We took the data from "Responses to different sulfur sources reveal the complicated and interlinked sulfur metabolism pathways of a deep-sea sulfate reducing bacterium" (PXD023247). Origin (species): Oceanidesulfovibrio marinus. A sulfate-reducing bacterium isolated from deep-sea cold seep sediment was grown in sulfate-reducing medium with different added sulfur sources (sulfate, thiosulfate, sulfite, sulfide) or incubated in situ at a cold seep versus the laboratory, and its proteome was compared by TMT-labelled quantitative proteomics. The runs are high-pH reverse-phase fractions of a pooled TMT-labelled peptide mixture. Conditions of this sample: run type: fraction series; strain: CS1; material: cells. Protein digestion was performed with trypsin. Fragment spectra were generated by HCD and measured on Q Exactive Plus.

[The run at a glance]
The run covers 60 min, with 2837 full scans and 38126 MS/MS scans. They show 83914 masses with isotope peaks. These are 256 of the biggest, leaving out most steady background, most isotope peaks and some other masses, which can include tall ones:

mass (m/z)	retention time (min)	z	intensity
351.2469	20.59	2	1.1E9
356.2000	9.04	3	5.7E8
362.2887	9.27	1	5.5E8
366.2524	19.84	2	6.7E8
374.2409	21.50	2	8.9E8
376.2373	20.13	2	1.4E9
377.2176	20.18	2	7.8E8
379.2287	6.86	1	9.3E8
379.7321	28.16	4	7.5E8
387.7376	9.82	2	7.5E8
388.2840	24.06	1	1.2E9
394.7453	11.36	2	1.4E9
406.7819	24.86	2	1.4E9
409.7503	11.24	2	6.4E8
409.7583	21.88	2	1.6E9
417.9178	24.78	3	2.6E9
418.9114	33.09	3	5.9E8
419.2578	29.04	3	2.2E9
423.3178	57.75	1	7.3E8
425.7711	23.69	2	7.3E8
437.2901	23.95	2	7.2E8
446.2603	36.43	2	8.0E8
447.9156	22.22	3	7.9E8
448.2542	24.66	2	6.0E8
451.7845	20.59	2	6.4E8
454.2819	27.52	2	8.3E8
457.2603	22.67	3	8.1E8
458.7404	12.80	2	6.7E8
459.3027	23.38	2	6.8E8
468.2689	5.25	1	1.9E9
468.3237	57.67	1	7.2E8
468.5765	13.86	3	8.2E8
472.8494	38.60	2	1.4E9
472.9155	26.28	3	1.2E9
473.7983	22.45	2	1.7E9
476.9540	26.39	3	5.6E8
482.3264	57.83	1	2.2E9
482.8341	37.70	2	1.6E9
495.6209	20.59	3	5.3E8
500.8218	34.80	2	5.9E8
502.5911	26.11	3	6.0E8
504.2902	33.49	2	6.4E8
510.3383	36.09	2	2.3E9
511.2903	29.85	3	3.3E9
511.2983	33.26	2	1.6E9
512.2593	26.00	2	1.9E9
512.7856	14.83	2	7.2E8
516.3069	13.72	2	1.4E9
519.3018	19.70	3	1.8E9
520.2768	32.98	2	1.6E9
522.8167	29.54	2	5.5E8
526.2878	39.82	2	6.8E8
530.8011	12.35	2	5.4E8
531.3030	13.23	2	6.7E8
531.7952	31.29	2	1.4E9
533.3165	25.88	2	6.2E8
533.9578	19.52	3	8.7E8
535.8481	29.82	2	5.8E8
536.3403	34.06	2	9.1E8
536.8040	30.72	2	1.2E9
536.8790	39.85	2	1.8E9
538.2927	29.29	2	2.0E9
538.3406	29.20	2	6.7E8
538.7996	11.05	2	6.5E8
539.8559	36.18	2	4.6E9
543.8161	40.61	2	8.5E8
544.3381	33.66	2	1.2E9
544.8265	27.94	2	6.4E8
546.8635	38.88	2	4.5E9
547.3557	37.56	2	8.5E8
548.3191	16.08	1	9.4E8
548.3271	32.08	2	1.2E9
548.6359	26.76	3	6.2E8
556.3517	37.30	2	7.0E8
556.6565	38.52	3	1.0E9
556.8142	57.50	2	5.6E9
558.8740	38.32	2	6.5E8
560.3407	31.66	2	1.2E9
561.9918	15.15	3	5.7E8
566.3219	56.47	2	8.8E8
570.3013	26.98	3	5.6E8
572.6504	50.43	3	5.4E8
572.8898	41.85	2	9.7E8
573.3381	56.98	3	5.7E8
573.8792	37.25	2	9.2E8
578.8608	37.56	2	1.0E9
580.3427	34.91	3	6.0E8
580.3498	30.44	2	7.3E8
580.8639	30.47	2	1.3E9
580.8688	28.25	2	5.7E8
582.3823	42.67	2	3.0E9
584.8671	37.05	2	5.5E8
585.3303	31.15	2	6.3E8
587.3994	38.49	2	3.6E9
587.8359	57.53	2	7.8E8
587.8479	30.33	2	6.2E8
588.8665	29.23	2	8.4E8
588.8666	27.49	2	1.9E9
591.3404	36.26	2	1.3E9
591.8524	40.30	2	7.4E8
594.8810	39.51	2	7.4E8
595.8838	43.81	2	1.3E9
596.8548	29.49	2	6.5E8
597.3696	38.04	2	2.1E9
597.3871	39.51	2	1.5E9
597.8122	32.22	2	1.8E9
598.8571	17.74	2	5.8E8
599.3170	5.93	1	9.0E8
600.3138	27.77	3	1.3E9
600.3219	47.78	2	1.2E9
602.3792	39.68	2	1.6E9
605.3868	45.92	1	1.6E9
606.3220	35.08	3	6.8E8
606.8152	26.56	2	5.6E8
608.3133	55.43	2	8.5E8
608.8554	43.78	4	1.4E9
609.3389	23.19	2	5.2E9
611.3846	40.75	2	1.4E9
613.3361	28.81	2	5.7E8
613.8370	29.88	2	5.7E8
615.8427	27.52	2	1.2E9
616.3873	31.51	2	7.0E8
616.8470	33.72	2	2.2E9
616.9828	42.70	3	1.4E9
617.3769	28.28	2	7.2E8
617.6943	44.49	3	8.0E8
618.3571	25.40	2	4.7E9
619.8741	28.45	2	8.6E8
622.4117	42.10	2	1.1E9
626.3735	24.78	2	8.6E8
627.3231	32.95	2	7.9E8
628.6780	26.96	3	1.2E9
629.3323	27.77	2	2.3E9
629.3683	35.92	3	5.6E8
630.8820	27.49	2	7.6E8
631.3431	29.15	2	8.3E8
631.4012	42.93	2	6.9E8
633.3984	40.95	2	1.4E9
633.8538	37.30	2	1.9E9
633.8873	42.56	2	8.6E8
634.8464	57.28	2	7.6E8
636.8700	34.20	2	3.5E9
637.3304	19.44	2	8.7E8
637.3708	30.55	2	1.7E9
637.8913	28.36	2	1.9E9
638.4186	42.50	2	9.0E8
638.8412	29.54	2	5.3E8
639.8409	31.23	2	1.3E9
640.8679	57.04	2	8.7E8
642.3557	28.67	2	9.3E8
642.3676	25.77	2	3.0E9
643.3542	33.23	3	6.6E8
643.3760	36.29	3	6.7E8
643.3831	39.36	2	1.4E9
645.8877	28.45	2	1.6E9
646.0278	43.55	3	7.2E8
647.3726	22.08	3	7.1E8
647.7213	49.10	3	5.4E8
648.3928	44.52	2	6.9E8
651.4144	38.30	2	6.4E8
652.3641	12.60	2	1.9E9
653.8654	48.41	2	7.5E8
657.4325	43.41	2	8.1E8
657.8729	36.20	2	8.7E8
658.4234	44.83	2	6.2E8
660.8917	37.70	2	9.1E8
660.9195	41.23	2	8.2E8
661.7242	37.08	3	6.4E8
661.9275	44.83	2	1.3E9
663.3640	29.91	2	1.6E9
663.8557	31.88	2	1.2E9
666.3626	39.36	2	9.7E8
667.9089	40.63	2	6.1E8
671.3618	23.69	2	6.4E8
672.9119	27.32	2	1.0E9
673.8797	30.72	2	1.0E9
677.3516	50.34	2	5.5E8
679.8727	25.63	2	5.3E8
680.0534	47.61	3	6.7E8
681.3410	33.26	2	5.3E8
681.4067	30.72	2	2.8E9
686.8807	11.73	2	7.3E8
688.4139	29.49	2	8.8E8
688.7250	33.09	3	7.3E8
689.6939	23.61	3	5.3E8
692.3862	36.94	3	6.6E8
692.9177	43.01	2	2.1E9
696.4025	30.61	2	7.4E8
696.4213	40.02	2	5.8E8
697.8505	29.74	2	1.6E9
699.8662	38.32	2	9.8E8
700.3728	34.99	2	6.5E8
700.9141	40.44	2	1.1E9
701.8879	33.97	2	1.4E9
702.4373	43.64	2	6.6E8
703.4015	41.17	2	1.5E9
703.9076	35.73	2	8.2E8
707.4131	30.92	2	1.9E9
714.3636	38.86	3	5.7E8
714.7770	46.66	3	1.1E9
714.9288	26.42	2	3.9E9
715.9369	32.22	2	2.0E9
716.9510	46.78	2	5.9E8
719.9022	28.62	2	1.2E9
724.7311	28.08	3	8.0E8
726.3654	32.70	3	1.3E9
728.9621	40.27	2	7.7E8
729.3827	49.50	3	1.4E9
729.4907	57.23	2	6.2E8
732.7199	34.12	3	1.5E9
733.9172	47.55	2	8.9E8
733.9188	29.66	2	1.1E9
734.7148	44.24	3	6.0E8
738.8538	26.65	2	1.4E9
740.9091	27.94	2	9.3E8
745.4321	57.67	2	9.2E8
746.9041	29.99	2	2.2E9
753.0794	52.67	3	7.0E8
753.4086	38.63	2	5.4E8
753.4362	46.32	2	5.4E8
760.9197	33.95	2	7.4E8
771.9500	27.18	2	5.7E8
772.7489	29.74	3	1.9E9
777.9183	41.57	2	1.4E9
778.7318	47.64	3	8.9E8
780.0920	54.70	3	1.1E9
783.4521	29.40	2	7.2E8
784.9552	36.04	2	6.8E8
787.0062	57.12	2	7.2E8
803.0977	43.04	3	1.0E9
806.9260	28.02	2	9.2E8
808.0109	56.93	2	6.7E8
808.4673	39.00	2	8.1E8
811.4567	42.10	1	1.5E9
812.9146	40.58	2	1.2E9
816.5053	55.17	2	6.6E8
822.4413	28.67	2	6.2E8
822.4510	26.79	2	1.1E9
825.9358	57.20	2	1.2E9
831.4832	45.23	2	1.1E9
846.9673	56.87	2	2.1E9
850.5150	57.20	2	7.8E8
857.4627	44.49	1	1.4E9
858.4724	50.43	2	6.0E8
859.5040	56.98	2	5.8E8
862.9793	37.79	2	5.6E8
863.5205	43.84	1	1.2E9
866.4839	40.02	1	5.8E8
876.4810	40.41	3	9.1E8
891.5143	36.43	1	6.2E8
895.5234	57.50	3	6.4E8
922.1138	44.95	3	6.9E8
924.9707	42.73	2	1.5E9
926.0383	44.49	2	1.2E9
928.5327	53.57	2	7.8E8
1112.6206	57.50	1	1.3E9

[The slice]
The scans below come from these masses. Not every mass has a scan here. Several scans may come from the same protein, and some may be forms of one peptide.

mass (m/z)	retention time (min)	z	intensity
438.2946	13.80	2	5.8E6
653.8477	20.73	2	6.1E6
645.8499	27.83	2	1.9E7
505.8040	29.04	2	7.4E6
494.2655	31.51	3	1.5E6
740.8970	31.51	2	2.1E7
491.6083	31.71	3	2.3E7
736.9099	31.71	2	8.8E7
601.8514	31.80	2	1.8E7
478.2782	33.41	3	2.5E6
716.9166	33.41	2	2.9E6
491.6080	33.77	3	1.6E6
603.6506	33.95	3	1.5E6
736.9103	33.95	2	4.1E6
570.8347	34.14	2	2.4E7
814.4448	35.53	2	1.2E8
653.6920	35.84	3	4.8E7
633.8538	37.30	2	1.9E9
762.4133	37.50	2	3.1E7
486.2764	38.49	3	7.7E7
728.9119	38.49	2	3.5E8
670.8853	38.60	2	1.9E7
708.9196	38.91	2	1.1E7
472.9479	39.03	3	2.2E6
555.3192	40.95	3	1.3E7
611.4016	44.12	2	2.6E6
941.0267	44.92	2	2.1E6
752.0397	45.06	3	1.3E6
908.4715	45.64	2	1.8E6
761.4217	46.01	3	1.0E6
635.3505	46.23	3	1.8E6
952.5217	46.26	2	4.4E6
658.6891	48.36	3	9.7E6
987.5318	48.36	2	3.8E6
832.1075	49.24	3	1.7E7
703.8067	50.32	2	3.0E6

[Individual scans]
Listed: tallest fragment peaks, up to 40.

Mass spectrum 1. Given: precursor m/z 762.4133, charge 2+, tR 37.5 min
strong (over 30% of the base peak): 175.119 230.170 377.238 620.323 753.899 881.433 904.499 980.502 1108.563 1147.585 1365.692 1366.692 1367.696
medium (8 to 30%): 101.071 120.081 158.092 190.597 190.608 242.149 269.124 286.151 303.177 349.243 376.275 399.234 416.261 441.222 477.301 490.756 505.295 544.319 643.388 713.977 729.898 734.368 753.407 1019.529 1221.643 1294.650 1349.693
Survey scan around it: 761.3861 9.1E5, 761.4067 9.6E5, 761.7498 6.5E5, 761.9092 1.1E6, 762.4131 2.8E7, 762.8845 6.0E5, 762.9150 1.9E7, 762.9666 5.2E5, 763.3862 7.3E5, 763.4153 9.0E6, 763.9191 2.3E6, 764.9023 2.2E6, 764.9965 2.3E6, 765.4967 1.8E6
Labelled peaks: 620.323 (b3), 175.119 (y1), 904.499 (y7), 230.170 (intact tag), 377.238 (b1), 753.899 (p-NH3++), 881.433 (b5), 980.502 (b6), 1108.563 (b7), 1147.585 (y9), 734.368 (b4), 286.151 (y2-NH3), 349.243 (a1), 505.295 (b2), 120.081 (F immonium), 399.234 (y3-NH3), 1019.529 (y8), 1221.643 (b8), 242.149 (int. QL), 753.407 (p-H2O++), 101.071 (Q immonium), 1349.693 (b9), 416.261 (y3), 303.177 (y2), 158.092 (y1-NH3), 544.319 (y4), 643.388 (y5), 477.301 (a2)
Plausible peptides:
  [TMT6plex]-FQDNFVQLQR (0.99)
From: TetR/AcrR family transcriptional regulator (E8L03_01065, A0ABX6NAH6)

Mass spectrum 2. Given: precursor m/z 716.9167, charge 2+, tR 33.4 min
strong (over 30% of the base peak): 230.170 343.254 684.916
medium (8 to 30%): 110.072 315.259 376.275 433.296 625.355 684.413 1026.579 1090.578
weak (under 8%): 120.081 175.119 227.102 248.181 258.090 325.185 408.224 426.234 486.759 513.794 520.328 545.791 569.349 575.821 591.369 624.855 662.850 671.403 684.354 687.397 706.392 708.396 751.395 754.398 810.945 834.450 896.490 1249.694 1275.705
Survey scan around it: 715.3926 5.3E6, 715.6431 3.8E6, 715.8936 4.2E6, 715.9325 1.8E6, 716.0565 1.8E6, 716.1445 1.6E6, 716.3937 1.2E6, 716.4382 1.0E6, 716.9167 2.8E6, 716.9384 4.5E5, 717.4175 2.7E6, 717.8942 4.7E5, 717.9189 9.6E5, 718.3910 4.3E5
Labelled peaks: 684.916 (p-CH4SO++), 343.254 (b1), 230.170 (intact tag), 1026.579 (y9-CH4SO), 315.259 (a1), 1090.578 (y9), 376.275 (y1), 433.296 (y2), 708.396 (p-NH3++), 569.349 (b3), 687.397 (y6-CH4SO), 513.794 (y9-CH4SO++), 751.395 (y6), 545.791 (y9++)
Plausible peptides:
  [TMT6plex]-LPEIGGGM[Oxidation]GK[TMT6plex] (0.99)
From: Sec-independent protein translocase protein TatA (tatA, A0A6P1ZFB4)

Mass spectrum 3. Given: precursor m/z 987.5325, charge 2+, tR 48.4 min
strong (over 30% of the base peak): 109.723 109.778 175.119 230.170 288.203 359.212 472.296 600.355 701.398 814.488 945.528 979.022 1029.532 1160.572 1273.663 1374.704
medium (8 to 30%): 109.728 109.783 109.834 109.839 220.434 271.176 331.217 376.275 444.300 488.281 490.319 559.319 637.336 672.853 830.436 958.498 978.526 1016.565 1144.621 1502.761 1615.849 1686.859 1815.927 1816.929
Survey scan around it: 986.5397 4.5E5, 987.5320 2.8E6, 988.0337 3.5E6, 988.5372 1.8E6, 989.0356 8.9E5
Labelled peaks: 359.212 (b1), 288.203 (y2), 701.398 (b4), 472.296 (b2), 600.355 (b3), 230.170 (intact tag), 175.119 (y1), 814.488 (b5), 979.022 (p-NH3++), 1160.572 (y11), 945.528 (b6), 1029.532 (y10), 1273.663 (b9), 1374.704 (y13), 1016.565 (b7), 978.526 (p-H2O++), 331.217 (a1), 958.498 (y9), 1615.849 (y15), 1502.761 (y14), 637.336 (y12++), 444.300 (a2), 271.176 (y2-NH3), 559.319 (y5), 830.436 (y8), 488.281 (y4), 1144.621 (b8), 1686.859 (b14)
Plausible peptides:
  [TMT6plex]-ELQTLMAQEAAAAELR (0.99)
From: Ribonuclease II (DQK91_04835, A0A6P1ZNT8)

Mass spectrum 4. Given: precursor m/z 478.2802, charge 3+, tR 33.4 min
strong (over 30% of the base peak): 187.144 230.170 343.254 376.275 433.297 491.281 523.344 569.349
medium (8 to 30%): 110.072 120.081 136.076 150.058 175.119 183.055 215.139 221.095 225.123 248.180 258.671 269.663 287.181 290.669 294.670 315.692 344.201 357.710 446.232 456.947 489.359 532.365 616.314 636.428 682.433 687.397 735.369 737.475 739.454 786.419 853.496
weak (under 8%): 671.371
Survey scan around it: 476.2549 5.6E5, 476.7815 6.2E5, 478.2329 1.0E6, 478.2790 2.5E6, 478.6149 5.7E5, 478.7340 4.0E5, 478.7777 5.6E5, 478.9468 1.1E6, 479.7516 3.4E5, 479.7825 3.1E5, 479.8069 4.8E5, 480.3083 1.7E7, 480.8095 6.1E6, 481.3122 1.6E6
Same neutral mass as scan 2, at another charge and at about the same time. Shared peaks include that scan's b1, b3, y1 and y2.
Labelled peaks: 433.297 (y2), 569.349 (b3), 376.275 (y1), 343.254 (b1), 230.170 (intact tag), 258.671 (y3-CH4SO++), 290.669 (y3++), 682.433 (b4), 687.397 (y6-CH4SO), 853.496 (b7), 456.947 (p-CH4SO+++), 739.454 (b5)
Plausible peptides:
  [TMT6plex]-LPEIGGGM[Oxidation]GK[TMT6plex] (0.99)
From: Sec-independent protein translocase protein TatA (tatA, A0A6P1ZFB4)

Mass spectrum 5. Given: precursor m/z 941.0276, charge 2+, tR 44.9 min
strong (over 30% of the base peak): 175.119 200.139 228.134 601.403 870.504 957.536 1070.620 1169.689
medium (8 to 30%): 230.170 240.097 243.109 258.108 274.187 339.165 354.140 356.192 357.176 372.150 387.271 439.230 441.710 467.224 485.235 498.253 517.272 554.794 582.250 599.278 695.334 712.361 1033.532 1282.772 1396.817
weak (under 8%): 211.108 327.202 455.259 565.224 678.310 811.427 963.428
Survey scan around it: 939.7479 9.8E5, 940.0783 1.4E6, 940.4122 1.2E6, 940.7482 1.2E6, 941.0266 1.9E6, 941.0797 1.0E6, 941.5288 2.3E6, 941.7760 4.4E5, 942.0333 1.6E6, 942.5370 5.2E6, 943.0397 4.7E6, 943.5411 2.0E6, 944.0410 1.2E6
Labelled peaks: 1169.689 (y11), 870.504 (y8), 1070.620 (y10), 957.536 (y9), 228.134 (b2), 200.139 (a2), 601.403 (y5), 175.119 (y1), 357.176 (b3), 712.361 (b6), 599.278 (b5), 485.235 (b4), 356.192 (int. QNI), 354.140 (int. EQN-H2O), 695.334 (b6-NH3), 1396.817 (y13), 582.250 (b5-NH3), 1282.772 (y12), 243.109 (int. QN), 372.150 (int. EQN), 467.224 (b4-H2O), 274.187 (y2), 339.165 (b3-H2O), 258.108 (int. EQ), 240.097 (int. EQ-H2O), 387.271 (y3), 811.427 (b7), 327.202 (int. NIV), 211.108 (b2-NH3), 455.259 (int. QNIV)
Plausible peptides:
  NLEQNIVLSPGDTIIVR (0.99)
From: Polysaccharide export protein (DQK91_20355, A0A6P1ZE79)

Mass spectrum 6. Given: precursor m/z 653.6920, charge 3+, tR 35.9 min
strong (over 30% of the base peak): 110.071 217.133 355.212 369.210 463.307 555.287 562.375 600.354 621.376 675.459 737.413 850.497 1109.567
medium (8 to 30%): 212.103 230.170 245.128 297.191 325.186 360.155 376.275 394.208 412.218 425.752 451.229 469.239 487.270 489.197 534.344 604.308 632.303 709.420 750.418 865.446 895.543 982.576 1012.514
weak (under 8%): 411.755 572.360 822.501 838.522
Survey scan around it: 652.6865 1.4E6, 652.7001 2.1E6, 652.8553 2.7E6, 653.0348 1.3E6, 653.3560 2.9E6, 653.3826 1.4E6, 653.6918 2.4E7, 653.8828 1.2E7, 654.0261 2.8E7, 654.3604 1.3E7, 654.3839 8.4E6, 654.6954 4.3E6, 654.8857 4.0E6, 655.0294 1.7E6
Labelled peaks: 369.210 (b4++), 463.307 (y2), 737.413 (b4), 110.071 (H immonium), 600.354 (b3), 1109.567 (y8), 850.497 (b5), 555.287 (y8++), 621.376 (y4), 217.133 (int. PF-CO), 360.155 (int. PFD), 376.275 (y1), 534.344 (y3), 865.446 (y6), 750.418 (y5), 245.128 (int. PF), 425.752 (b5++), 230.170 (intact tag), 1012.514 (y7), 489.197 (int. PFDE), 709.420 (a4), 487.270 (b2), 572.360 (a3), 822.501 (a5)
Plausible peptides:
  [TMT6plex]-EQLHIPFDESASK[TMT6plex] (0.99)
From: PilZ domain-containing protein (DQK91_14570, A0A6P1ZFC7)

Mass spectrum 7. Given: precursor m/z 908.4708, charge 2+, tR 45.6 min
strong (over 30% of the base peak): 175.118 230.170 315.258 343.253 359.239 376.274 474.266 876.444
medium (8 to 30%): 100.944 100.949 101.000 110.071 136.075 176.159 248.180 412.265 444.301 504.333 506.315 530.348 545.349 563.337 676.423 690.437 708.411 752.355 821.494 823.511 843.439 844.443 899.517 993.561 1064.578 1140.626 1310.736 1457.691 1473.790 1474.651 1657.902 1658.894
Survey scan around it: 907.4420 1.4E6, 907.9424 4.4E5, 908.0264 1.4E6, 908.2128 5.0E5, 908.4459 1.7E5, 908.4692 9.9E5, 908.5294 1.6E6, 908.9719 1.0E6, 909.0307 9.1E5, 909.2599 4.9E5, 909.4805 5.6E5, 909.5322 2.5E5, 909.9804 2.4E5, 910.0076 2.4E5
Labelled peaks: 230.170 (intact tag), 343.253 (b1), 359.239 (y3), 315.258 (a1), 175.118 (y1), 474.266 (y4), 752.355 (y6), 1064.578 (b7), 708.411 (b4), 444.301 (b2), 821.494 (b5), 545.349 (b3), 136.075 (Y immonium), 1457.691 (b10)
Plausible peptides:
  [TMT6plex]-LTTYIQDYDDIAR (0.99)
From: ABC transporter permease (E8L03_19685, A0ABX6NK17)

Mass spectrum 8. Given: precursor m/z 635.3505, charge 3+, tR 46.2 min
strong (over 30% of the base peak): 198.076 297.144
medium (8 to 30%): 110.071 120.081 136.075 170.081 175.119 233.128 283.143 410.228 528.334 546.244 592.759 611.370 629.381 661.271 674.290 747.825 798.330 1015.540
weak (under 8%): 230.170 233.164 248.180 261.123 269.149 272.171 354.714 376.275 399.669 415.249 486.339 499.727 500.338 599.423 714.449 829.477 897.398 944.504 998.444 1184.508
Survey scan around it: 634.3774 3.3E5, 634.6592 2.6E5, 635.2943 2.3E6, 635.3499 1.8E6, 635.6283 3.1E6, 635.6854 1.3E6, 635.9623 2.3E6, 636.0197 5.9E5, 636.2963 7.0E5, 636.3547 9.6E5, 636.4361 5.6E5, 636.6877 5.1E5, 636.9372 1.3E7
Labelled peaks: 629.381 (b5), 136.075 (Y immonium), 528.334 (b4), 175.119 (y1), 1015.540 (y9), 611.370 (b5-H2O), 944.504 (y8), 230.170 (intact tag), 599.423 (y5), 486.339 (y4), 415.249 (b3), 829.477 (y7), 500.338 (a4), 714.449 (y6)
Plausible peptides:
  [TMT6plex]-AGGLTPYADDDILVVR (0.99)
From: Polysaccharide export protein (DQK91_20355, A0A6P1ZE79)

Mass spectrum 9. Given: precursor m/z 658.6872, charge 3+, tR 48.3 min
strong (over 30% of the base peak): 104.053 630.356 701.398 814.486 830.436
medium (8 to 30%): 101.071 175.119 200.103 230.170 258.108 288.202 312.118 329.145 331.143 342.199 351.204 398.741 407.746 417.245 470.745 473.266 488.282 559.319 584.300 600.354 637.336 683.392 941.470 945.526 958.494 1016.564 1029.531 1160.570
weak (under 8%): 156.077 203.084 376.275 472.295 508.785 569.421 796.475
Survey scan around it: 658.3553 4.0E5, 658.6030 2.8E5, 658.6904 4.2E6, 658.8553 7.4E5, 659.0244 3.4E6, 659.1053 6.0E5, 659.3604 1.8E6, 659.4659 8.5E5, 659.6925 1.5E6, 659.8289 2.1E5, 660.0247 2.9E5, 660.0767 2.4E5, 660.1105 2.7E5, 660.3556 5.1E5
Same neutral mass as scan 3, at another charge and at about the same time. The peaks in common include that scan's y2, y4, y5, y8, y9, y10, y11 and y12++.
Labelled peaks: 701.398 (b4), 814.486 (b5), 630.356 (y6), 104.053 (M immonium), 830.436 (y8), 559.319 (y5), 945.526 (b6), 288.202 (y2), 342.199 (y7-H2O++), 175.119 (y1), 683.392 (b4-H2O), 488.282 (y4), 200.103 (int. AQ), 958.494 (y9), 600.354 (b3), 1029.531 (y10), 1016.564 (b7), 637.336 (y12++), 351.204 (y7++), 258.108 (int. QE), 329.145 (int. AQE), 101.071 (Q immonium), 470.745 (y9-H2O++), 417.245 (y3), 230.170 (intact tag), 941.470 (y9-NH3), 1160.570 (y11), 331.143 (int. MAQ), 472.295 (b2), 203.084 (int. MA), 796.475 (b5-H2O)
Plausible peptides:
  [TMT6plex]-ELQTLMAQEAAAAELR (0.99)
From: Ribonuclease II (DQK91_04835, A0A6P1ZNT8)

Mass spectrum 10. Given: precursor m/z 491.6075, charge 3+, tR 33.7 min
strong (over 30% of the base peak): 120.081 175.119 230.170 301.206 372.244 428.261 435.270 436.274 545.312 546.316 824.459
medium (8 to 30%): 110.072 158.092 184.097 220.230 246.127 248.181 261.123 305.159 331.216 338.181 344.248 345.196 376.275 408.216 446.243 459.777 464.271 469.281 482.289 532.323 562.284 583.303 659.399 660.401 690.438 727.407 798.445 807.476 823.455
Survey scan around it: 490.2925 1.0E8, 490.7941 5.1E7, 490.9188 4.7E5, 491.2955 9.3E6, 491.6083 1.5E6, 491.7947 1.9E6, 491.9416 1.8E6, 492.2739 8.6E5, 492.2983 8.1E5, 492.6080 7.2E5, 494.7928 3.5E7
Labelled peaks: 175.119 (y1), 230.170 (intact tag), 428.261 (y4), 562.284 (b3), 158.092 (y1-NH3), 798.445 (y8), 727.407 (y7)
Plausible peptides:
  [TMT6plex]-NM[Oxidation]ALAGELPGVR (0.90)
From: Small ribosomal subunit protein uS14 (rpsZ, A0A6P1ZCT5)

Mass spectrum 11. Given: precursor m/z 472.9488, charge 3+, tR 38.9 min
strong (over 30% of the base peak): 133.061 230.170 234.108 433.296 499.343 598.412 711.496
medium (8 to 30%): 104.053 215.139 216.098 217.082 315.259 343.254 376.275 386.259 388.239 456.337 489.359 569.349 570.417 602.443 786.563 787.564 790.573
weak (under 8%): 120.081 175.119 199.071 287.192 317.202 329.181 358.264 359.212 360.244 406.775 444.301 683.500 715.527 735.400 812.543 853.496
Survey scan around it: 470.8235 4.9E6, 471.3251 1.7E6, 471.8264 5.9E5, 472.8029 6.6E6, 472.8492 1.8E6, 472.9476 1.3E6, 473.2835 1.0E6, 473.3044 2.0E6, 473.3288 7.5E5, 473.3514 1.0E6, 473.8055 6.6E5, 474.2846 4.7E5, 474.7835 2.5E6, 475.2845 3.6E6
Against scan 4, this peptide measures about 15.99 Da lighter. Recurring here: that scan's b1, b3, b7, y1 and y2.
Labelled peaks: 230.170 (intact tag), 433.296 (y2), 376.275 (y1), 343.254 (b1), 569.349 (b3), 315.259 (a1), 104.053 (M immonium), 853.496 (b7), 358.264 (y1-H2O), 735.400 (y6)
Plausible peptides:
  [TMT6plex]-LPEIGGGMGK[TMT6plex] (0.99)
From: Sec-independent protein translocase protein TatA (tatA, A0A6P1ZFB4)

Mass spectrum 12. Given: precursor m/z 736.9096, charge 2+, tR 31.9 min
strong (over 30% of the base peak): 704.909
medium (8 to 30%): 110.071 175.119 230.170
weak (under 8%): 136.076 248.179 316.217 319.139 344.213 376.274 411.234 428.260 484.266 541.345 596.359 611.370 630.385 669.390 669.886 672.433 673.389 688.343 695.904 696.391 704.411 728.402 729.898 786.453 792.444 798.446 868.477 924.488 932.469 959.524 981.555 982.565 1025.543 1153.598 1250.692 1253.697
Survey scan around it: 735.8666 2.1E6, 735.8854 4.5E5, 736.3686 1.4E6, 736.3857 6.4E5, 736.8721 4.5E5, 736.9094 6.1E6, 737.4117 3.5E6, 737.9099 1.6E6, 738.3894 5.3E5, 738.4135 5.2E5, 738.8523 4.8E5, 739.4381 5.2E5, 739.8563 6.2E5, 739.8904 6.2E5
The same neutral mass as scan 10, at another charge, but 2 min earlier. The peaks in common include that scan's y1, y4 and y8.
Labelled peaks: 704.909 (p-CH4SO++), 175.119 (y1), 230.170 (intact tag), 541.345 (y5), 411.234 (y4-NH3), 316.217 (a1), 868.477 (b7-CH4SO), 932.469 (b7), 344.213 (b1), 428.260 (y4), 798.446 (y8), 982.565 (y10), 611.370 (b4-CH4SO), 981.555 (b8-CH4SO)
Plausible peptides:
  [TMT6plex]-NM[Oxidation]ALAGELPGVR (0.99)
From: Small ribosomal subunit protein uS14 (rpsZ, A0A6P1ZCT5)

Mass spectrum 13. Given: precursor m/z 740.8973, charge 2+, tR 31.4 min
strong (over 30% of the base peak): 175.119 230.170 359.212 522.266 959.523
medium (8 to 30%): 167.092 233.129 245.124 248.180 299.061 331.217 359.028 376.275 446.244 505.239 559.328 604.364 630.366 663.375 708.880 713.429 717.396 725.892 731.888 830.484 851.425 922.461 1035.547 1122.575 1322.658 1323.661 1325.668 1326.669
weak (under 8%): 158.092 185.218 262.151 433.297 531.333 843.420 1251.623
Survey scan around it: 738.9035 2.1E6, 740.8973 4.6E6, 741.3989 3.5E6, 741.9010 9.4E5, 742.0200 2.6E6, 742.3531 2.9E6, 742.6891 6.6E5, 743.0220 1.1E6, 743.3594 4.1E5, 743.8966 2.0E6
Labelled peaks: 522.266 (y4), 959.523 (b7), 230.170 (intact tag), 359.212 (b1), 175.119 (y1), 731.888 (p-H2O++), 505.239 (y4-NH3), 446.244 (b2), 1122.575 (y10), 717.396 (b5), 559.328 (b3), 630.366 (b4), 922.461 (y8), 331.217 (a1), 830.484 (b6), 851.425 (y7), 245.124 (y2-NH3), 1035.547 (y9), 158.092 (y1-NH3), 262.151 (y2), 531.333 (a3)
Plausible peptides:
  [TMT6plex]-ESIASLEPYSR (0.99)
From: HD domain-containing protein (DQK91_01955, A0A6P1ZQ63)

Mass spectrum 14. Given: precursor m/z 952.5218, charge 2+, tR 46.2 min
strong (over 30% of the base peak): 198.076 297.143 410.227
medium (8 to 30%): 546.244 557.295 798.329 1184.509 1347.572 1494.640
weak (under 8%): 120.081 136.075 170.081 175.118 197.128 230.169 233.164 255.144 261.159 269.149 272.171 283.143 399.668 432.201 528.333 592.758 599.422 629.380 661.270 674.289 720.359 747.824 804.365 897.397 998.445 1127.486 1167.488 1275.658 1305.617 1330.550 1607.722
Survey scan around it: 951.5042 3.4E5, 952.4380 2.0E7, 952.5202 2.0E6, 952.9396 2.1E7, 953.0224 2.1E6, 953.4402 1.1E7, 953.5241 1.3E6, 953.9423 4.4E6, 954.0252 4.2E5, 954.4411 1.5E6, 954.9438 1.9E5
The same neutral mass as scan 8, in a different charge state and at about the same time. The peaks in common include scan 8's b4, b5, y1 and y5.
Labelled peaks: 175.118 (y1), 629.380 (b5), 599.422 (y5), 136.075 (Y immonium), 230.169 (intact tag), 528.333 (b4), 1275.658 (y11), 1305.617 (b11)
Plausible peptides:
  [TMT6plex]-AGGLTPYADDDILVVR (0.65)
From: Polysaccharide export protein (DQK91_20355, A0A6P1ZE79), if the peptide is right

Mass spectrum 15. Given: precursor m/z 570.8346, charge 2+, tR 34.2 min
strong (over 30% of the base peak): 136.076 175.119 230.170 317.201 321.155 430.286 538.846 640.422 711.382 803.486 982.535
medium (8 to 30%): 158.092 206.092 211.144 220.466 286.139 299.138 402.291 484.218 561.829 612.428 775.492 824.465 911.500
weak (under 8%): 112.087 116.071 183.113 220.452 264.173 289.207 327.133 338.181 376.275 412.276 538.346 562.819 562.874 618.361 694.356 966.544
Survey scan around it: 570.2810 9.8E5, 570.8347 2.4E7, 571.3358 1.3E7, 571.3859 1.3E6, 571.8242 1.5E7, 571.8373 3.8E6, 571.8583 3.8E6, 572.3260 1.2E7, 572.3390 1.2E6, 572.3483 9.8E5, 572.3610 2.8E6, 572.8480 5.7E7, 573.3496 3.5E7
Labelled peaks: 175.119 (y1), 136.076 (Y immonium), 430.286 (b2), 640.422 (b4), 230.170 (intact tag), 317.201 (b1), 803.486 (b5), 711.382 (y5), 321.155 (y2-NH3), 158.092 (y1-NH3), 402.291 (a2), 775.492 (a5), 484.218 (y3-NH3), 824.465 (y6), 561.829 (p-H2O++), 299.138 (int. YY-CO), 612.428 (a4), 211.144 (int. IP), 112.087 (R-NH3 immonium), 289.207 (a1), 694.356 (y5-NH3), 412.276 (b2-H2O), 966.544 (b6), 327.133 (int. YY), 338.181 (y2)
Plausible peptides:
  [TMT6plex]-SIPLYYR (0.99)
From: Ribonuclease II (DQK91_04835, A0A6P1ZNT8)

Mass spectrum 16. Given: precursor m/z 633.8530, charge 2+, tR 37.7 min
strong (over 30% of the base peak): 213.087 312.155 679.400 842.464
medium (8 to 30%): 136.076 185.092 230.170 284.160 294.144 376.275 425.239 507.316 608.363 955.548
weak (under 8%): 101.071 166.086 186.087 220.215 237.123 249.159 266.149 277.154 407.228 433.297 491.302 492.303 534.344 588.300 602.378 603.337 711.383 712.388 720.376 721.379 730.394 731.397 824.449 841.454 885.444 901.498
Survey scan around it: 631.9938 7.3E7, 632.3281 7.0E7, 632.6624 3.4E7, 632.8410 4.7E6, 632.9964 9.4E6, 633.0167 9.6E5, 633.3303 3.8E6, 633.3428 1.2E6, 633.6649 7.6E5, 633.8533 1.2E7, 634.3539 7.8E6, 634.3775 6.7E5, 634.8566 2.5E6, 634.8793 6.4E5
Labelled peaks: none made
Plausible peptides: unassigned

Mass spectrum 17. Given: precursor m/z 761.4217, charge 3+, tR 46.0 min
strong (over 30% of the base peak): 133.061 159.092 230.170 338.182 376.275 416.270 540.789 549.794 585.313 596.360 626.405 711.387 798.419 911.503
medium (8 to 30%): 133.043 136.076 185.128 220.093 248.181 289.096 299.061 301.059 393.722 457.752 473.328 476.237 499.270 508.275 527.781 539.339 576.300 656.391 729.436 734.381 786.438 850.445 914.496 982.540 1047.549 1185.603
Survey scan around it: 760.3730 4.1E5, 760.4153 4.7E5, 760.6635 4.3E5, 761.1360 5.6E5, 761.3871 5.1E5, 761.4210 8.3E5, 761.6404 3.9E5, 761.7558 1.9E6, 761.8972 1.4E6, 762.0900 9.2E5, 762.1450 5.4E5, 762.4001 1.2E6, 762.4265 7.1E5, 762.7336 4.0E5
Labelled peaks: 376.275 (y1), 596.360 (y3), 798.419 (y5), 230.170 (intact tag), 416.270 (b2), 911.503 (y6), 711.387 (y4), 626.405 (b4), 982.540 (y7), 786.438 (b5), 539.339 (y2), 136.076 (Y immonium), 914.496 (b6), 133.043 (C(cam) immonium)
Plausible peptides:
  [TMT6plex]-SVPLC[Carbamidomethyl]QTTALALSDGYK[TMT6plex] (0.99)
From: GAF domain-containing protein (E8L03_14045, A0ABX6NK19)

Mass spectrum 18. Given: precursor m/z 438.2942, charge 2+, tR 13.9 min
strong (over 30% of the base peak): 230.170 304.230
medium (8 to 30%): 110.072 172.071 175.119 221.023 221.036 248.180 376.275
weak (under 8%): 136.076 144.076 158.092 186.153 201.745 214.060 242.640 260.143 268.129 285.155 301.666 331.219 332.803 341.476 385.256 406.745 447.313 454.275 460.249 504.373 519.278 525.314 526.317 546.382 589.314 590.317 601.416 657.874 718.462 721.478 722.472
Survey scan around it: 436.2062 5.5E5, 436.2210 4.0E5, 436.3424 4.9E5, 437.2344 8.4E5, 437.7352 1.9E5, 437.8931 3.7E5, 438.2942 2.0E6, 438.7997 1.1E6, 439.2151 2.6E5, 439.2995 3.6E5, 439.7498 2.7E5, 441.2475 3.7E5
Labelled peaks: none made
Plausible peptides: unassigned

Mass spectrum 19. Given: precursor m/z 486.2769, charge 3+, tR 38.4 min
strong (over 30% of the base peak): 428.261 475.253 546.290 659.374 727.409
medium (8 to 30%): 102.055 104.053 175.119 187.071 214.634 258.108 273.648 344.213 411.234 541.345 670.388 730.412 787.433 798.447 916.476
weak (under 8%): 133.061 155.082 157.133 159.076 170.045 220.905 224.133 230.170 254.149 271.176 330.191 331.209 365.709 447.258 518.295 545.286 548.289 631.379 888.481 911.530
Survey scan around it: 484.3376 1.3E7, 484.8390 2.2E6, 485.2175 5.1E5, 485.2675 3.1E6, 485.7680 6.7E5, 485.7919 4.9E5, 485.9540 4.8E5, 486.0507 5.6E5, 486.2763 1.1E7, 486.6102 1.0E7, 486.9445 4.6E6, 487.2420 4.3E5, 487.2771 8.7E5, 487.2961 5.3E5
Compared with scan 10, the neutral mass is about 15.99 Da lighter. Shared peaks include scan 10's y1, y4, y7 and y8. Shifted by that mass: that scan's b3 to 546.290.
Labelled peaks: 428.261 (y4), 546.290 (b3), 659.374 (b4), 727.409 (y7), 475.253 (b2), 541.345 (y5), 798.447 (y8), 344.213 (b1), 214.634 (y4++), 175.119 (y1), 916.476 (b7), 411.234 (y4-NH3), 187.071 (int. GE), 102.055 (E immonium), 730.412 (b5), 258.108 (int. AGE), 787.433 (b6), 104.053 (M immonium), 670.388 (y6), 331.209 (y3), 518.295 (a3), 271.176 (y5++), 254.149 (int. PGV), 447.258 (a2), 155.082 (int. PG), 631.379 (a4), 911.530 (y9), 888.481 (a7), 230.170 (intact tag), 159.076 (int. GE-CO)
Plausible peptides:
  [TMT6plex]-NMALAGELPGVR (0.99)
From: Small ribosomal subunit protein uS14 (rpsZ, A0A6P1ZCT5)

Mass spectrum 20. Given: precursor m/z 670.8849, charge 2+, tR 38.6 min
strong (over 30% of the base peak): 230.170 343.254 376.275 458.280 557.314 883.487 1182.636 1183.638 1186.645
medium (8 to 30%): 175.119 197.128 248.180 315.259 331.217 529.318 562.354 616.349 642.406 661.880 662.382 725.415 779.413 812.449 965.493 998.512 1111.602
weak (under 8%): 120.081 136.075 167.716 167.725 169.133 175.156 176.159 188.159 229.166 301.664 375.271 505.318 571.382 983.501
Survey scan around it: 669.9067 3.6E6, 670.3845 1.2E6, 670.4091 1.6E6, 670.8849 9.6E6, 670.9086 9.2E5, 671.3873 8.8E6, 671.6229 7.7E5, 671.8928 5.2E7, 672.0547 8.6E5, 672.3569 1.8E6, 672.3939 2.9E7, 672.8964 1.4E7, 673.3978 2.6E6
Labelled peaks: 230.170 (intact tag), 458.280 (b2), 376.275 (y1), 343.254 (b1), 883.487 (y5), 315.259 (a1), 562.354 (y2), 998.512 (y6), 779.413 (b5), 616.349 (b4), 529.318 (b3), 812.449 (y4), 725.415 (y3), 965.493 (b6), 662.382 (p-H2O++ isotope), 661.880 (p-H2O++), 136.075 (Y immonium)
Plausible peptides:
  [TMT6plex]-LDASYWK[TMT6plex] (0.99)
From: tRNA(Ile)-lysidine synthase (tilS, A0ABX6NC56)

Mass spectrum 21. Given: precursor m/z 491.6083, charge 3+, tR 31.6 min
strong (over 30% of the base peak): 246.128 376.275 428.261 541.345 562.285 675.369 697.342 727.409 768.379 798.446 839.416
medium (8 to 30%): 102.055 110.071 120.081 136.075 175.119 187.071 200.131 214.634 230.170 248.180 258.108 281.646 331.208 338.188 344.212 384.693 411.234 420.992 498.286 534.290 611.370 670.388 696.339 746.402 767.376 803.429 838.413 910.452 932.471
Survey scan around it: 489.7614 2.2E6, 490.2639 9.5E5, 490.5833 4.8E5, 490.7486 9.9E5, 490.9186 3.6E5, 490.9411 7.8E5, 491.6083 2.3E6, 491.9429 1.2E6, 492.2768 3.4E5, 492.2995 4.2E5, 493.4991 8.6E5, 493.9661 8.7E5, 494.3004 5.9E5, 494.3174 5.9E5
Same neutral mass as scan 12, at another charge and at about the same time. Shared peaks include scan 12's b1, b7, y1, y4, y5 and y8.
Labelled peaks: 428.261 (y4), 562.285 (b3), 798.446 (y8), 727.409 (y7), 675.369 (b4), 541.345 (y5), 344.212 (b1), 175.119 (y1), 214.634 (y4++), 411.234 (y4-NH3), 187.071 (int. GE), 230.170 (intact tag), 258.108 (int. AGE), 932.471 (b7), 534.290 (a3), 102.055 (E immonium), 498.286 (b3-CH4SO), 670.388 (y6), 331.208 (y3), 746.402 (b5), 803.429 (b6), 611.370 (b4-CH4SO)
Plausible peptides:
  [TMT6plex]-NM[Oxidation]ALAGELPGVR (0.99)
From: Small ribosomal subunit protein uS14 (rpsZ, A0A6P1ZCT5)

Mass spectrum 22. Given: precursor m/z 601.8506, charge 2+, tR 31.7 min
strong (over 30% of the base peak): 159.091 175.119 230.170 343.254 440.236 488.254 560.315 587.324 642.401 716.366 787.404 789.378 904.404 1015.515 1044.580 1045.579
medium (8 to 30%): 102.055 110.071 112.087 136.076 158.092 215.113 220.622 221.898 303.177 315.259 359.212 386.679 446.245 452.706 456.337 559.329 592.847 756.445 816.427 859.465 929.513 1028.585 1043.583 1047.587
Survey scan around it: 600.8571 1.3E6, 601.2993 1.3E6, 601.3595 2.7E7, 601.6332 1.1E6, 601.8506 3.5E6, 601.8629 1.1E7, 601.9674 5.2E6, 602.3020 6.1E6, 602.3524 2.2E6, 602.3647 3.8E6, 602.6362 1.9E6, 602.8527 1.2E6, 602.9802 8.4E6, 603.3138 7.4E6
Labelled peaks: 175.119 (y1), 230.170 (intact tag), 102.055 (E immonium), 816.427 (b5), 158.092 (y1-NH3), 559.329 (b3), 929.513 (b6), 1028.585 (b7), 592.847 (p-H2O++), 112.087 (R-NH3 immonium), 446.245 (b2)
Plausible peptides:
  [TMT6plex]-SELQELVR (0.99)
From: tRNA(Ile)-lysidine synthase (tilS, A0ABX6NC56)

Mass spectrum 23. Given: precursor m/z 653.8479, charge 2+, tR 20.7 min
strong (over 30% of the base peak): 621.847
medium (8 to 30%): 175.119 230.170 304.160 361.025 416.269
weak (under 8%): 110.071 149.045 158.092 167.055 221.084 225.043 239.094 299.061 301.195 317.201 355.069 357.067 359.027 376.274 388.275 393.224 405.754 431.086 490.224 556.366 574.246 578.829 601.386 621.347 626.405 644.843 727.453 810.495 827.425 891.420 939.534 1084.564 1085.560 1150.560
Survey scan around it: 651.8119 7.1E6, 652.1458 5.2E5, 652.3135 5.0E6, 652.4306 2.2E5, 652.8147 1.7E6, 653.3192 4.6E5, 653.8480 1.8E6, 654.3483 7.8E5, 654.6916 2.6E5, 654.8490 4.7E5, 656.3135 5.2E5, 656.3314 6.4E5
Labelled peaks: 621.847 (p-CH4SO++), 416.269 (b2), 175.119 (y1), 230.170 (intact tag), 304.160 (y2), 827.425 (y7-CH4SO), 317.201 (b1), 388.275 (a2), 644.843 (p-H2O++), 939.534 (b7-CH4SO), 891.420 (y7), 810.495 (b6-CH4SO), 158.092 (y1-NH3), 727.453 (b5), 626.405 (b4)
Plausible peptides:
  [TMT6plex]-SVPLTM[Oxidation]EER (0.99)
From: HD domain-containing protein (DQK91_01955, A0A6P1ZQ63)

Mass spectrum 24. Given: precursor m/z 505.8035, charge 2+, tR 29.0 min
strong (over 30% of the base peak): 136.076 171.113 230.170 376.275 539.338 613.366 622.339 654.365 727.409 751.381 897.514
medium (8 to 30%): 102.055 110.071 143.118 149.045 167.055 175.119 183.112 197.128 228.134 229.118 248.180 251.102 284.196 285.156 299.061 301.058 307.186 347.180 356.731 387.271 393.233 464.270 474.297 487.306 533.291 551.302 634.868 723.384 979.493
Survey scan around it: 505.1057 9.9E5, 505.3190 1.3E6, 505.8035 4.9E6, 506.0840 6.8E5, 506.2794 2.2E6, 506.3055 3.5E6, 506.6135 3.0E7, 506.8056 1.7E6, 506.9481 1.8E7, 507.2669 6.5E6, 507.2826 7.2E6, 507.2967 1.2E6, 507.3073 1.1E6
Labelled peaks: 613.366 (y5), 897.514 (y8), 727.409 (y6), 171.113 (b2), 307.186 (y5++), 175.119 (y1), 102.055 (E immonium), 143.118 (a2), 285.156 (int. GLN), 387.271 (y3), 284.196 (b3)
Plausible peptides:
  IGLNPEVIR (0.99)
From: Aminodeoxychorismate/anthranilate synthase component II (DQK91_05020, A0A6P1ZJX3)

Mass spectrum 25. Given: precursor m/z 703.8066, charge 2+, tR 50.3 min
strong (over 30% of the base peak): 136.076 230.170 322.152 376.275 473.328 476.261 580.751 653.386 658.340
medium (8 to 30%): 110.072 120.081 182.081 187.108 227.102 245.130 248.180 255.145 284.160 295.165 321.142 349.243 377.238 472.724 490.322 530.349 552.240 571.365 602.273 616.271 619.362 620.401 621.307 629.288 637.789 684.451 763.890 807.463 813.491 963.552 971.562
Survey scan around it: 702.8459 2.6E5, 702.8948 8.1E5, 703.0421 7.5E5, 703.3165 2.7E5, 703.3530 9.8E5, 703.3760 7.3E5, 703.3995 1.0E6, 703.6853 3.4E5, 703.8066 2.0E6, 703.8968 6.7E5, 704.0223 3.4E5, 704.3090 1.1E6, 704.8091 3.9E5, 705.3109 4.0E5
Labelled peaks: none made
Plausible peptides: no confident match

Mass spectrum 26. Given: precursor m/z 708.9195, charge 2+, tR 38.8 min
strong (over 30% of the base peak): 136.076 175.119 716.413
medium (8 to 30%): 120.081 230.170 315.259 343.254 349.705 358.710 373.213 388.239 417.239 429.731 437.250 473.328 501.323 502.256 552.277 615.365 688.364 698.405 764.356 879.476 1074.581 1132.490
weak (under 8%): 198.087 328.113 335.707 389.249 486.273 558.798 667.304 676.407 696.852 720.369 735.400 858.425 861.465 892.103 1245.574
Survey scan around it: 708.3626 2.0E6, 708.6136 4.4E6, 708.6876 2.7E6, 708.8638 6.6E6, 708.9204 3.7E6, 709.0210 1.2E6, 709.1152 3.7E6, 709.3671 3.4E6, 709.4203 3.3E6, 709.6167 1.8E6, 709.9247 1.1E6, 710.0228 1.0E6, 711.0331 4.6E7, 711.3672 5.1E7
Relative to scan 2, this peptide measures about 15.99 Da lighter. Shared peaks include scan 2's b1. Shifted by that mass: that scan's y6 to 735.400, y9 to 1074.581.
Labelled peaks: 343.254 (b1), 230.170 (intact tag), 1074.581 (y9), 315.259 (a1), 735.400 (y6)
Plausible peptides:
  [TMT6plex]-LPEIGGGMGK[TMT6plex] (0.60)
From: Sec-independent protein translocase protein TatA (tatA, A0A6P1ZFB4), if the peptide is right

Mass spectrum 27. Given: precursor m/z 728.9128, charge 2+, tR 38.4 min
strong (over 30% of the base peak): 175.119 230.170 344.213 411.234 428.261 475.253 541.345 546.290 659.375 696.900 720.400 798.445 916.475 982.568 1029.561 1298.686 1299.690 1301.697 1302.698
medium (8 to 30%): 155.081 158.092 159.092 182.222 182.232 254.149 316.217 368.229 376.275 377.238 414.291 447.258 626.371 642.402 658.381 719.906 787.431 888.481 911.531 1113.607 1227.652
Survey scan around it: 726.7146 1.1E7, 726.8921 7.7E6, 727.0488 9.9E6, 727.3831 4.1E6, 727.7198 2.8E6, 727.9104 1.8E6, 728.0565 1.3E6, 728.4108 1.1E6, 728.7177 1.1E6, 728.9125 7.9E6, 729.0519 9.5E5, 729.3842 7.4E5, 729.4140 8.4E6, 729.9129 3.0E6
Same neutral mass as scan 19, at another charge and at about the same time. Shared peaks include that scan's b4, b6, b7, y1, y4, y5, y8 and y9.
Labelled peaks: 230.170 (intact tag), 175.119 (y1), 541.345 (y5), 916.475 (b7), 411.234 (y4-NH3), 344.213 (b1), 546.290 (b3), 428.261 (y4), 720.400 (p-NH3++), 1029.561 (b8), 475.253 (b2), 659.375 (b4), 798.445 (y8), 982.568 (y10), 911.531 (y9), 1113.607 (y11), 447.258 (a2), 719.906 (p-H2O++), 254.149 (int. PGV), 316.217 (a1), 155.081 (int. PG), 787.431 (b6), 158.092 (y1-NH3), 888.481 (a7)
Plausible peptides:
  [TMT6plex]-NMALAGELPGVR (0.99)
From: Small ribosomal subunit protein uS14 (rpsZ, A0A6P1ZCT5)

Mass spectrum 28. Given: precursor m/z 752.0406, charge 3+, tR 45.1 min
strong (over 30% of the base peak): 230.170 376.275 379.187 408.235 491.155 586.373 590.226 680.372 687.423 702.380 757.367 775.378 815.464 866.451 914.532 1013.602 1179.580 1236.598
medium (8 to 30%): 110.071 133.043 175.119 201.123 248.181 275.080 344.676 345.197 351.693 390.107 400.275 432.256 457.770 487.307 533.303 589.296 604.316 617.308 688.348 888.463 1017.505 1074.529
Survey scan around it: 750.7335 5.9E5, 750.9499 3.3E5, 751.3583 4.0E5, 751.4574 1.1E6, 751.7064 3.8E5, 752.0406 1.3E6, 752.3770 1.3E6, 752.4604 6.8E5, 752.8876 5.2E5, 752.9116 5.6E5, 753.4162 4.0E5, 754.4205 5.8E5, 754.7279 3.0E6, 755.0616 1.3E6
Labelled peaks: 230.170 (intact tag), 775.378 (b6), 757.367 (b6-H2O), 866.451 (y7), 680.372 (y6), 1179.580 (y10), 1236.598 (y11), 688.348 (b5), 1017.505 (b8), 617.308 (b4), 345.197 (b1), 175.119 (y1), 533.303 (y5), 888.463 (b7), 432.256 (y4), 1074.529 (b9)
Plausible peptides:
  [TMT6plex]-N[Deamidated]GSQASIEGPSEWFTGTVR with an M+1 precursor (0.85)
From: Cupin domain-containing protein (E8L03_07240, A0ABX6NDQ4)

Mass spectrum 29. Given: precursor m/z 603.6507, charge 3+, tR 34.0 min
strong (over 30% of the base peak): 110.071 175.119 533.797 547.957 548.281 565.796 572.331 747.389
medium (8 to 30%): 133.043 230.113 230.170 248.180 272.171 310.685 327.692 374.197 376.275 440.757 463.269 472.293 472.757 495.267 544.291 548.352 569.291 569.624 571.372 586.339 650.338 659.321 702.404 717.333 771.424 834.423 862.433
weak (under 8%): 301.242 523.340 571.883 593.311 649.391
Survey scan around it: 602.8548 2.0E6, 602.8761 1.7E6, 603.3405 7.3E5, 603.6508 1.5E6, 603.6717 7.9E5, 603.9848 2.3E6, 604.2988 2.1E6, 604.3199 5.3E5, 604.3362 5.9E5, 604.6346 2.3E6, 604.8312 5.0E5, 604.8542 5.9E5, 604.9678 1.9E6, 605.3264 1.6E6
Labelled peaks: 175.119 (y1), 747.389 (y7), 110.071 (H immonium), 230.170 (intact tag), 702.404 (b4), 133.043 (C(cam) immonium), 862.433 (b5), 374.197 (y7++), 834.423 (y8), 650.338 (y6), 272.171 (y2), 472.293 (b2), 593.311 (y5)
Plausible peptides:
  [TMT6plex]-LEMVC[Carbamidomethyl]ISPGPSHPR (0.99)
From: Aminodeoxychorismate/anthranilate synthase component II (DQK91_05020, A0A6P1ZJX3)

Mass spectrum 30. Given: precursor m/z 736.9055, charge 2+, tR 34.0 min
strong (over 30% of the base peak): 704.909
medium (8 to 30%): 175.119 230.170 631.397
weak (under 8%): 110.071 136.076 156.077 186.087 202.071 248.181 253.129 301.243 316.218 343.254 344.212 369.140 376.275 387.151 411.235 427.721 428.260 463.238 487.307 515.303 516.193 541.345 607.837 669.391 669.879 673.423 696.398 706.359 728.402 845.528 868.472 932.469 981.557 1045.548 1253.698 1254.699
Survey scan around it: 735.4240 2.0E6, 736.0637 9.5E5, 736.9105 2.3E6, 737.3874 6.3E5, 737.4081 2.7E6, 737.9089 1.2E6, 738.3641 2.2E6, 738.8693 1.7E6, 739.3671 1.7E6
The same neutral mass as scan 21, in a different charge state, but 2 min later. Recurring here: scan 21's b1, b7, y1, y4 and y5.
Labelled peaks: 704.909 (p-CH4SO++), 230.170 (intact tag), 175.119 (y1), 541.345 (y5), 411.235 (y4-NH3), 316.218 (a1), 868.472 (b7-CH4SO), 344.212 (b1), 428.260 (y4), 932.469 (b7), 981.557 (b8-CH4SO), 1045.548 (b8)
Plausible peptides:
  [TMT6plex]-NM[Oxidation]ALAGELPGVR (0.90)
From: Small ribosomal subunit protein uS14 (rpsZ, A0A6P1ZCT5)

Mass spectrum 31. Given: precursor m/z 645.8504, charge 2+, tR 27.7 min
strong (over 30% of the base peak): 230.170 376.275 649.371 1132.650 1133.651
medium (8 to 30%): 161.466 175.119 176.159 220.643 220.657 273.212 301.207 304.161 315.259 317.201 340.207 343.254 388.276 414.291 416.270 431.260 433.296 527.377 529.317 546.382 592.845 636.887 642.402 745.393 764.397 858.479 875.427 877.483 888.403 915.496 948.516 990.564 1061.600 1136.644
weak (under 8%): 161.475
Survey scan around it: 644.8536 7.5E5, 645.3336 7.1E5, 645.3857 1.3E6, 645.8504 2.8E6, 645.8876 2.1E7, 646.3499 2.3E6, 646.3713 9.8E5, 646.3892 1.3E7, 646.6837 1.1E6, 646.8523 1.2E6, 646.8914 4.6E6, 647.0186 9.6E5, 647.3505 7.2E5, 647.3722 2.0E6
Against scan 23, this peptide measures about 15.99 Da lighter. Shared peaks include scan 23's b1, b2, y1 and y2. Shifted by that mass: that scan's y7 to 875.427.
Labelled peaks: 230.170 (intact tag), 304.161 (y2), 175.119 (y1), 416.270 (b2), 875.427 (y7), 317.201 (b1), 388.276 (a2)
Plausible peptides:
  [TMT6plex]-SVPLTMEER (0.99)
From: HD domain-containing protein (DQK91_01955, A0A6P1ZQ63)

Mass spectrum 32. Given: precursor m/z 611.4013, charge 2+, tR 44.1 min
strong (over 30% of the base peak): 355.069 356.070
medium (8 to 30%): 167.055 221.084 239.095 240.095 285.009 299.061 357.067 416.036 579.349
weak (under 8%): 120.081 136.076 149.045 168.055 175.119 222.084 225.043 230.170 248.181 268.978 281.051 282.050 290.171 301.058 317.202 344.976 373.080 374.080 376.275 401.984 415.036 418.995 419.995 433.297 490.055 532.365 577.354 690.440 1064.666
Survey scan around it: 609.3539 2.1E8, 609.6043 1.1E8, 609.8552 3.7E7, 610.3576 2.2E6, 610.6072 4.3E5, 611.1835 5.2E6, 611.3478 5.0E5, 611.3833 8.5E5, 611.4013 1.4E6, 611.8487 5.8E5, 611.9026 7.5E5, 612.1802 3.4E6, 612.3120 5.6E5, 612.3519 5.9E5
Labelled peaks: 230.170 (intact tag), 376.275 (y1), 433.297 (y2), 317.202 (b1), 120.081 (F immonium), 532.365 (y3), 577.354 (b3), 690.440 (b4)
Plausible peptides:
  [TMT6plex]-SIFIVGK[TMT6plex] (0.90)
From: Polysaccharide export protein (DQK91_20355, A0A6P1ZE79)

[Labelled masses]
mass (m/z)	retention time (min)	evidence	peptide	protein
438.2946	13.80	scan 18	unassigned	-
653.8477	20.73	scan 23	[TMT6plex]-SVPLTM[Oxidation]EER	HD domain-containing protein (A0A6P1ZQ63)
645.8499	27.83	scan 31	[TMT6plex]-SVPLTMEER	HD domain-containing protein (A0A6P1ZQ63)
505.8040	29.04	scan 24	IGLNPEVIR	Aminodeoxychorismate/anthranilate synthase component II (A0A6P1ZJX3)
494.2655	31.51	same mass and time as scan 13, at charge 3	[TMT6plex]-ESIASLEPYSR	HD domain-containing protein (A0A6P1ZQ63)
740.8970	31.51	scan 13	[TMT6plex]-ESIASLEPYSR	HD domain-containing protein (A0A6P1ZQ63)
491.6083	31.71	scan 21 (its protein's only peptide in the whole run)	[TMT6plex]-NM[Oxidation]ALAGELPGVR	rpsZ (rests on one peptide)
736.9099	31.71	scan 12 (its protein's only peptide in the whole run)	[TMT6plex]-NM[Oxidation]ALAGELPGVR	rpsZ (rests on one peptide)
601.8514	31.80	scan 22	[TMT6plex]-SELQELVR	tilS
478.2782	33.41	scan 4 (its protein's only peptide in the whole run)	[TMT6plex]-LPEIGGGM[Oxidation]GK[TMT6plex]	tatA (rests on one peptide)
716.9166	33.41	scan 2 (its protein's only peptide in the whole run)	[TMT6plex]-LPEIGGGM[Oxidation]GK[TMT6plex]	tatA (rests on one peptide)
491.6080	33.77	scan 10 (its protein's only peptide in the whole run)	[TMT6plex]-NM[Oxidation]ALAGELPGVR	rpsZ (rests on one peptide)
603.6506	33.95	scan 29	[TMT6plex]-LEMVC[Carbamidomethyl]ISPGPSHPR	Aminodeoxychorismate/anthranilate synthase component II (A0A6P1ZJX3)
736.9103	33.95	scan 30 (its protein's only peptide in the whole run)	[TMT6plex]-NM[Oxidation]ALAGELPGVR	rpsZ (rests on one peptide)
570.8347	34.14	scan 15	[TMT6plex]-SIPLYYR	Ribonuclease II (A0A6P1ZNT8)
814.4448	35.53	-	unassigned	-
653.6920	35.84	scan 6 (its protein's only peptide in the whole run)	[TMT6plex]-EQLHIPFDESASK[TMT6plex]	PilZ domain-containing protein (A0A6P1ZFC7) (rests on one peptide)
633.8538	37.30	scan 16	unassigned	-
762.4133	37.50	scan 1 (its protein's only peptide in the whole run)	[TMT6plex]-FQDNFVQLQR	TetR/AcrR family transcriptional regulator (A0ABX6NAH6) (rests on one peptide)
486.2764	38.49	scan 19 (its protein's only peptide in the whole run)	[TMT6plex]-NMALAGELPGVR	rpsZ (rests on one peptide)
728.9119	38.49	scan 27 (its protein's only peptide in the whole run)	[TMT6plex]-NMALAGELPGVR	rpsZ (rests on one peptide)
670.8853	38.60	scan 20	[TMT6plex]-LDASYWK[TMT6plex]	tilS
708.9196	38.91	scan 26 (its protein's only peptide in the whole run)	[TMT6plex]-LPEIGGGMGK[TMT6plex] (uncertain)	tatA, if the peptide is right (rests on one peptide)
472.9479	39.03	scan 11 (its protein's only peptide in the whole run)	[TMT6plex]-LPEIGGGMGK[TMT6plex]	tatA (rests on one peptide)
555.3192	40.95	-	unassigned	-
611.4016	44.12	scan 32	[TMT6plex]-SIFIVGK[TMT6plex]	Polysaccharide export protein (A0A6P1ZE79)
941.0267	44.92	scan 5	NLEQNIVLSPGDTIIVR	Polysaccharide export protein (A0A6P1ZE79)
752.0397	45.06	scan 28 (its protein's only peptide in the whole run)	[TMT6plex]-N[Deamidated]GSQASIEGPSEWFTGTVR with an M+1 precursor	Cupin domain-containing protein (A0ABX6NDQ4) (rests on one peptide)
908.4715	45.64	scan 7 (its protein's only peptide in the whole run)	[TMT6plex]-LTTYIQDYDDIAR	ABC transporter permease (A0ABX6NK17) (rests on one peptide)
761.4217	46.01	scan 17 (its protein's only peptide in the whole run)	[TMT6plex]-SVPLC[Carbamidomethyl]QTTALALSDGYK[TMT6plex]	GAF domain-containing protein (A0ABX6NK19) (rests on one peptide)
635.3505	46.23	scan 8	[TMT6plex]-AGGLTPYADDDILVVR	Polysaccharide export protein (A0A6P1ZE79)
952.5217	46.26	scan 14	[TMT6plex]-AGGLTPYADDDILVVR (uncertain)	Polysaccharide export protein (A0A6P1ZE79), if the peptide is right
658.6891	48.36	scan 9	[TMT6plex]-ELQTLMAQEAAAAELR	Ribonuclease II (A0A6P1ZNT8)
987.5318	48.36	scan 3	[TMT6plex]-ELQTLMAQEAAAAELR	Ribonuclease II (A0A6P1ZNT8)
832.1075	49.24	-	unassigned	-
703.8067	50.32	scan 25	unassigned	-

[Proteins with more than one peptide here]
- Scans 3, 9 and 15: 2 peptides of Ribonuclease II (DQK91_04835, A0A6P1ZNT8). These scans cover residues 284-299 and 515-521 of its 713 residues.
- Scans 5, 8 and 32: 3 peptides of Polysaccharide export protein (DQK91_20355, A0A6P1ZE79). These scans cover residues 118-124, 146-161 and 182-198 of its 198 residues. Scan 14 may belong here too.
- Scans 13, 23 and 31: 2 peptides of HD domain-containing protein (DQK91_01955, A0A6P1ZQ63). These scans cover residues 41-51 and 216-224 of its 331 residues.
- Scans 20 and 22: 2 peptides of tRNA(Ile)-lysidine synthase (tilS, A0ABX6NC56). These scans cover residues 192-199 and 249-255 of its 346 residues.
- Scans 24 and 29: 2 peptides of Aminodeoxychorismate/anthranilate synthase component II (DQK91_05020, A0A6P1ZJX3). These scans cover residues 22-30 and 45-58 of its 190 residues.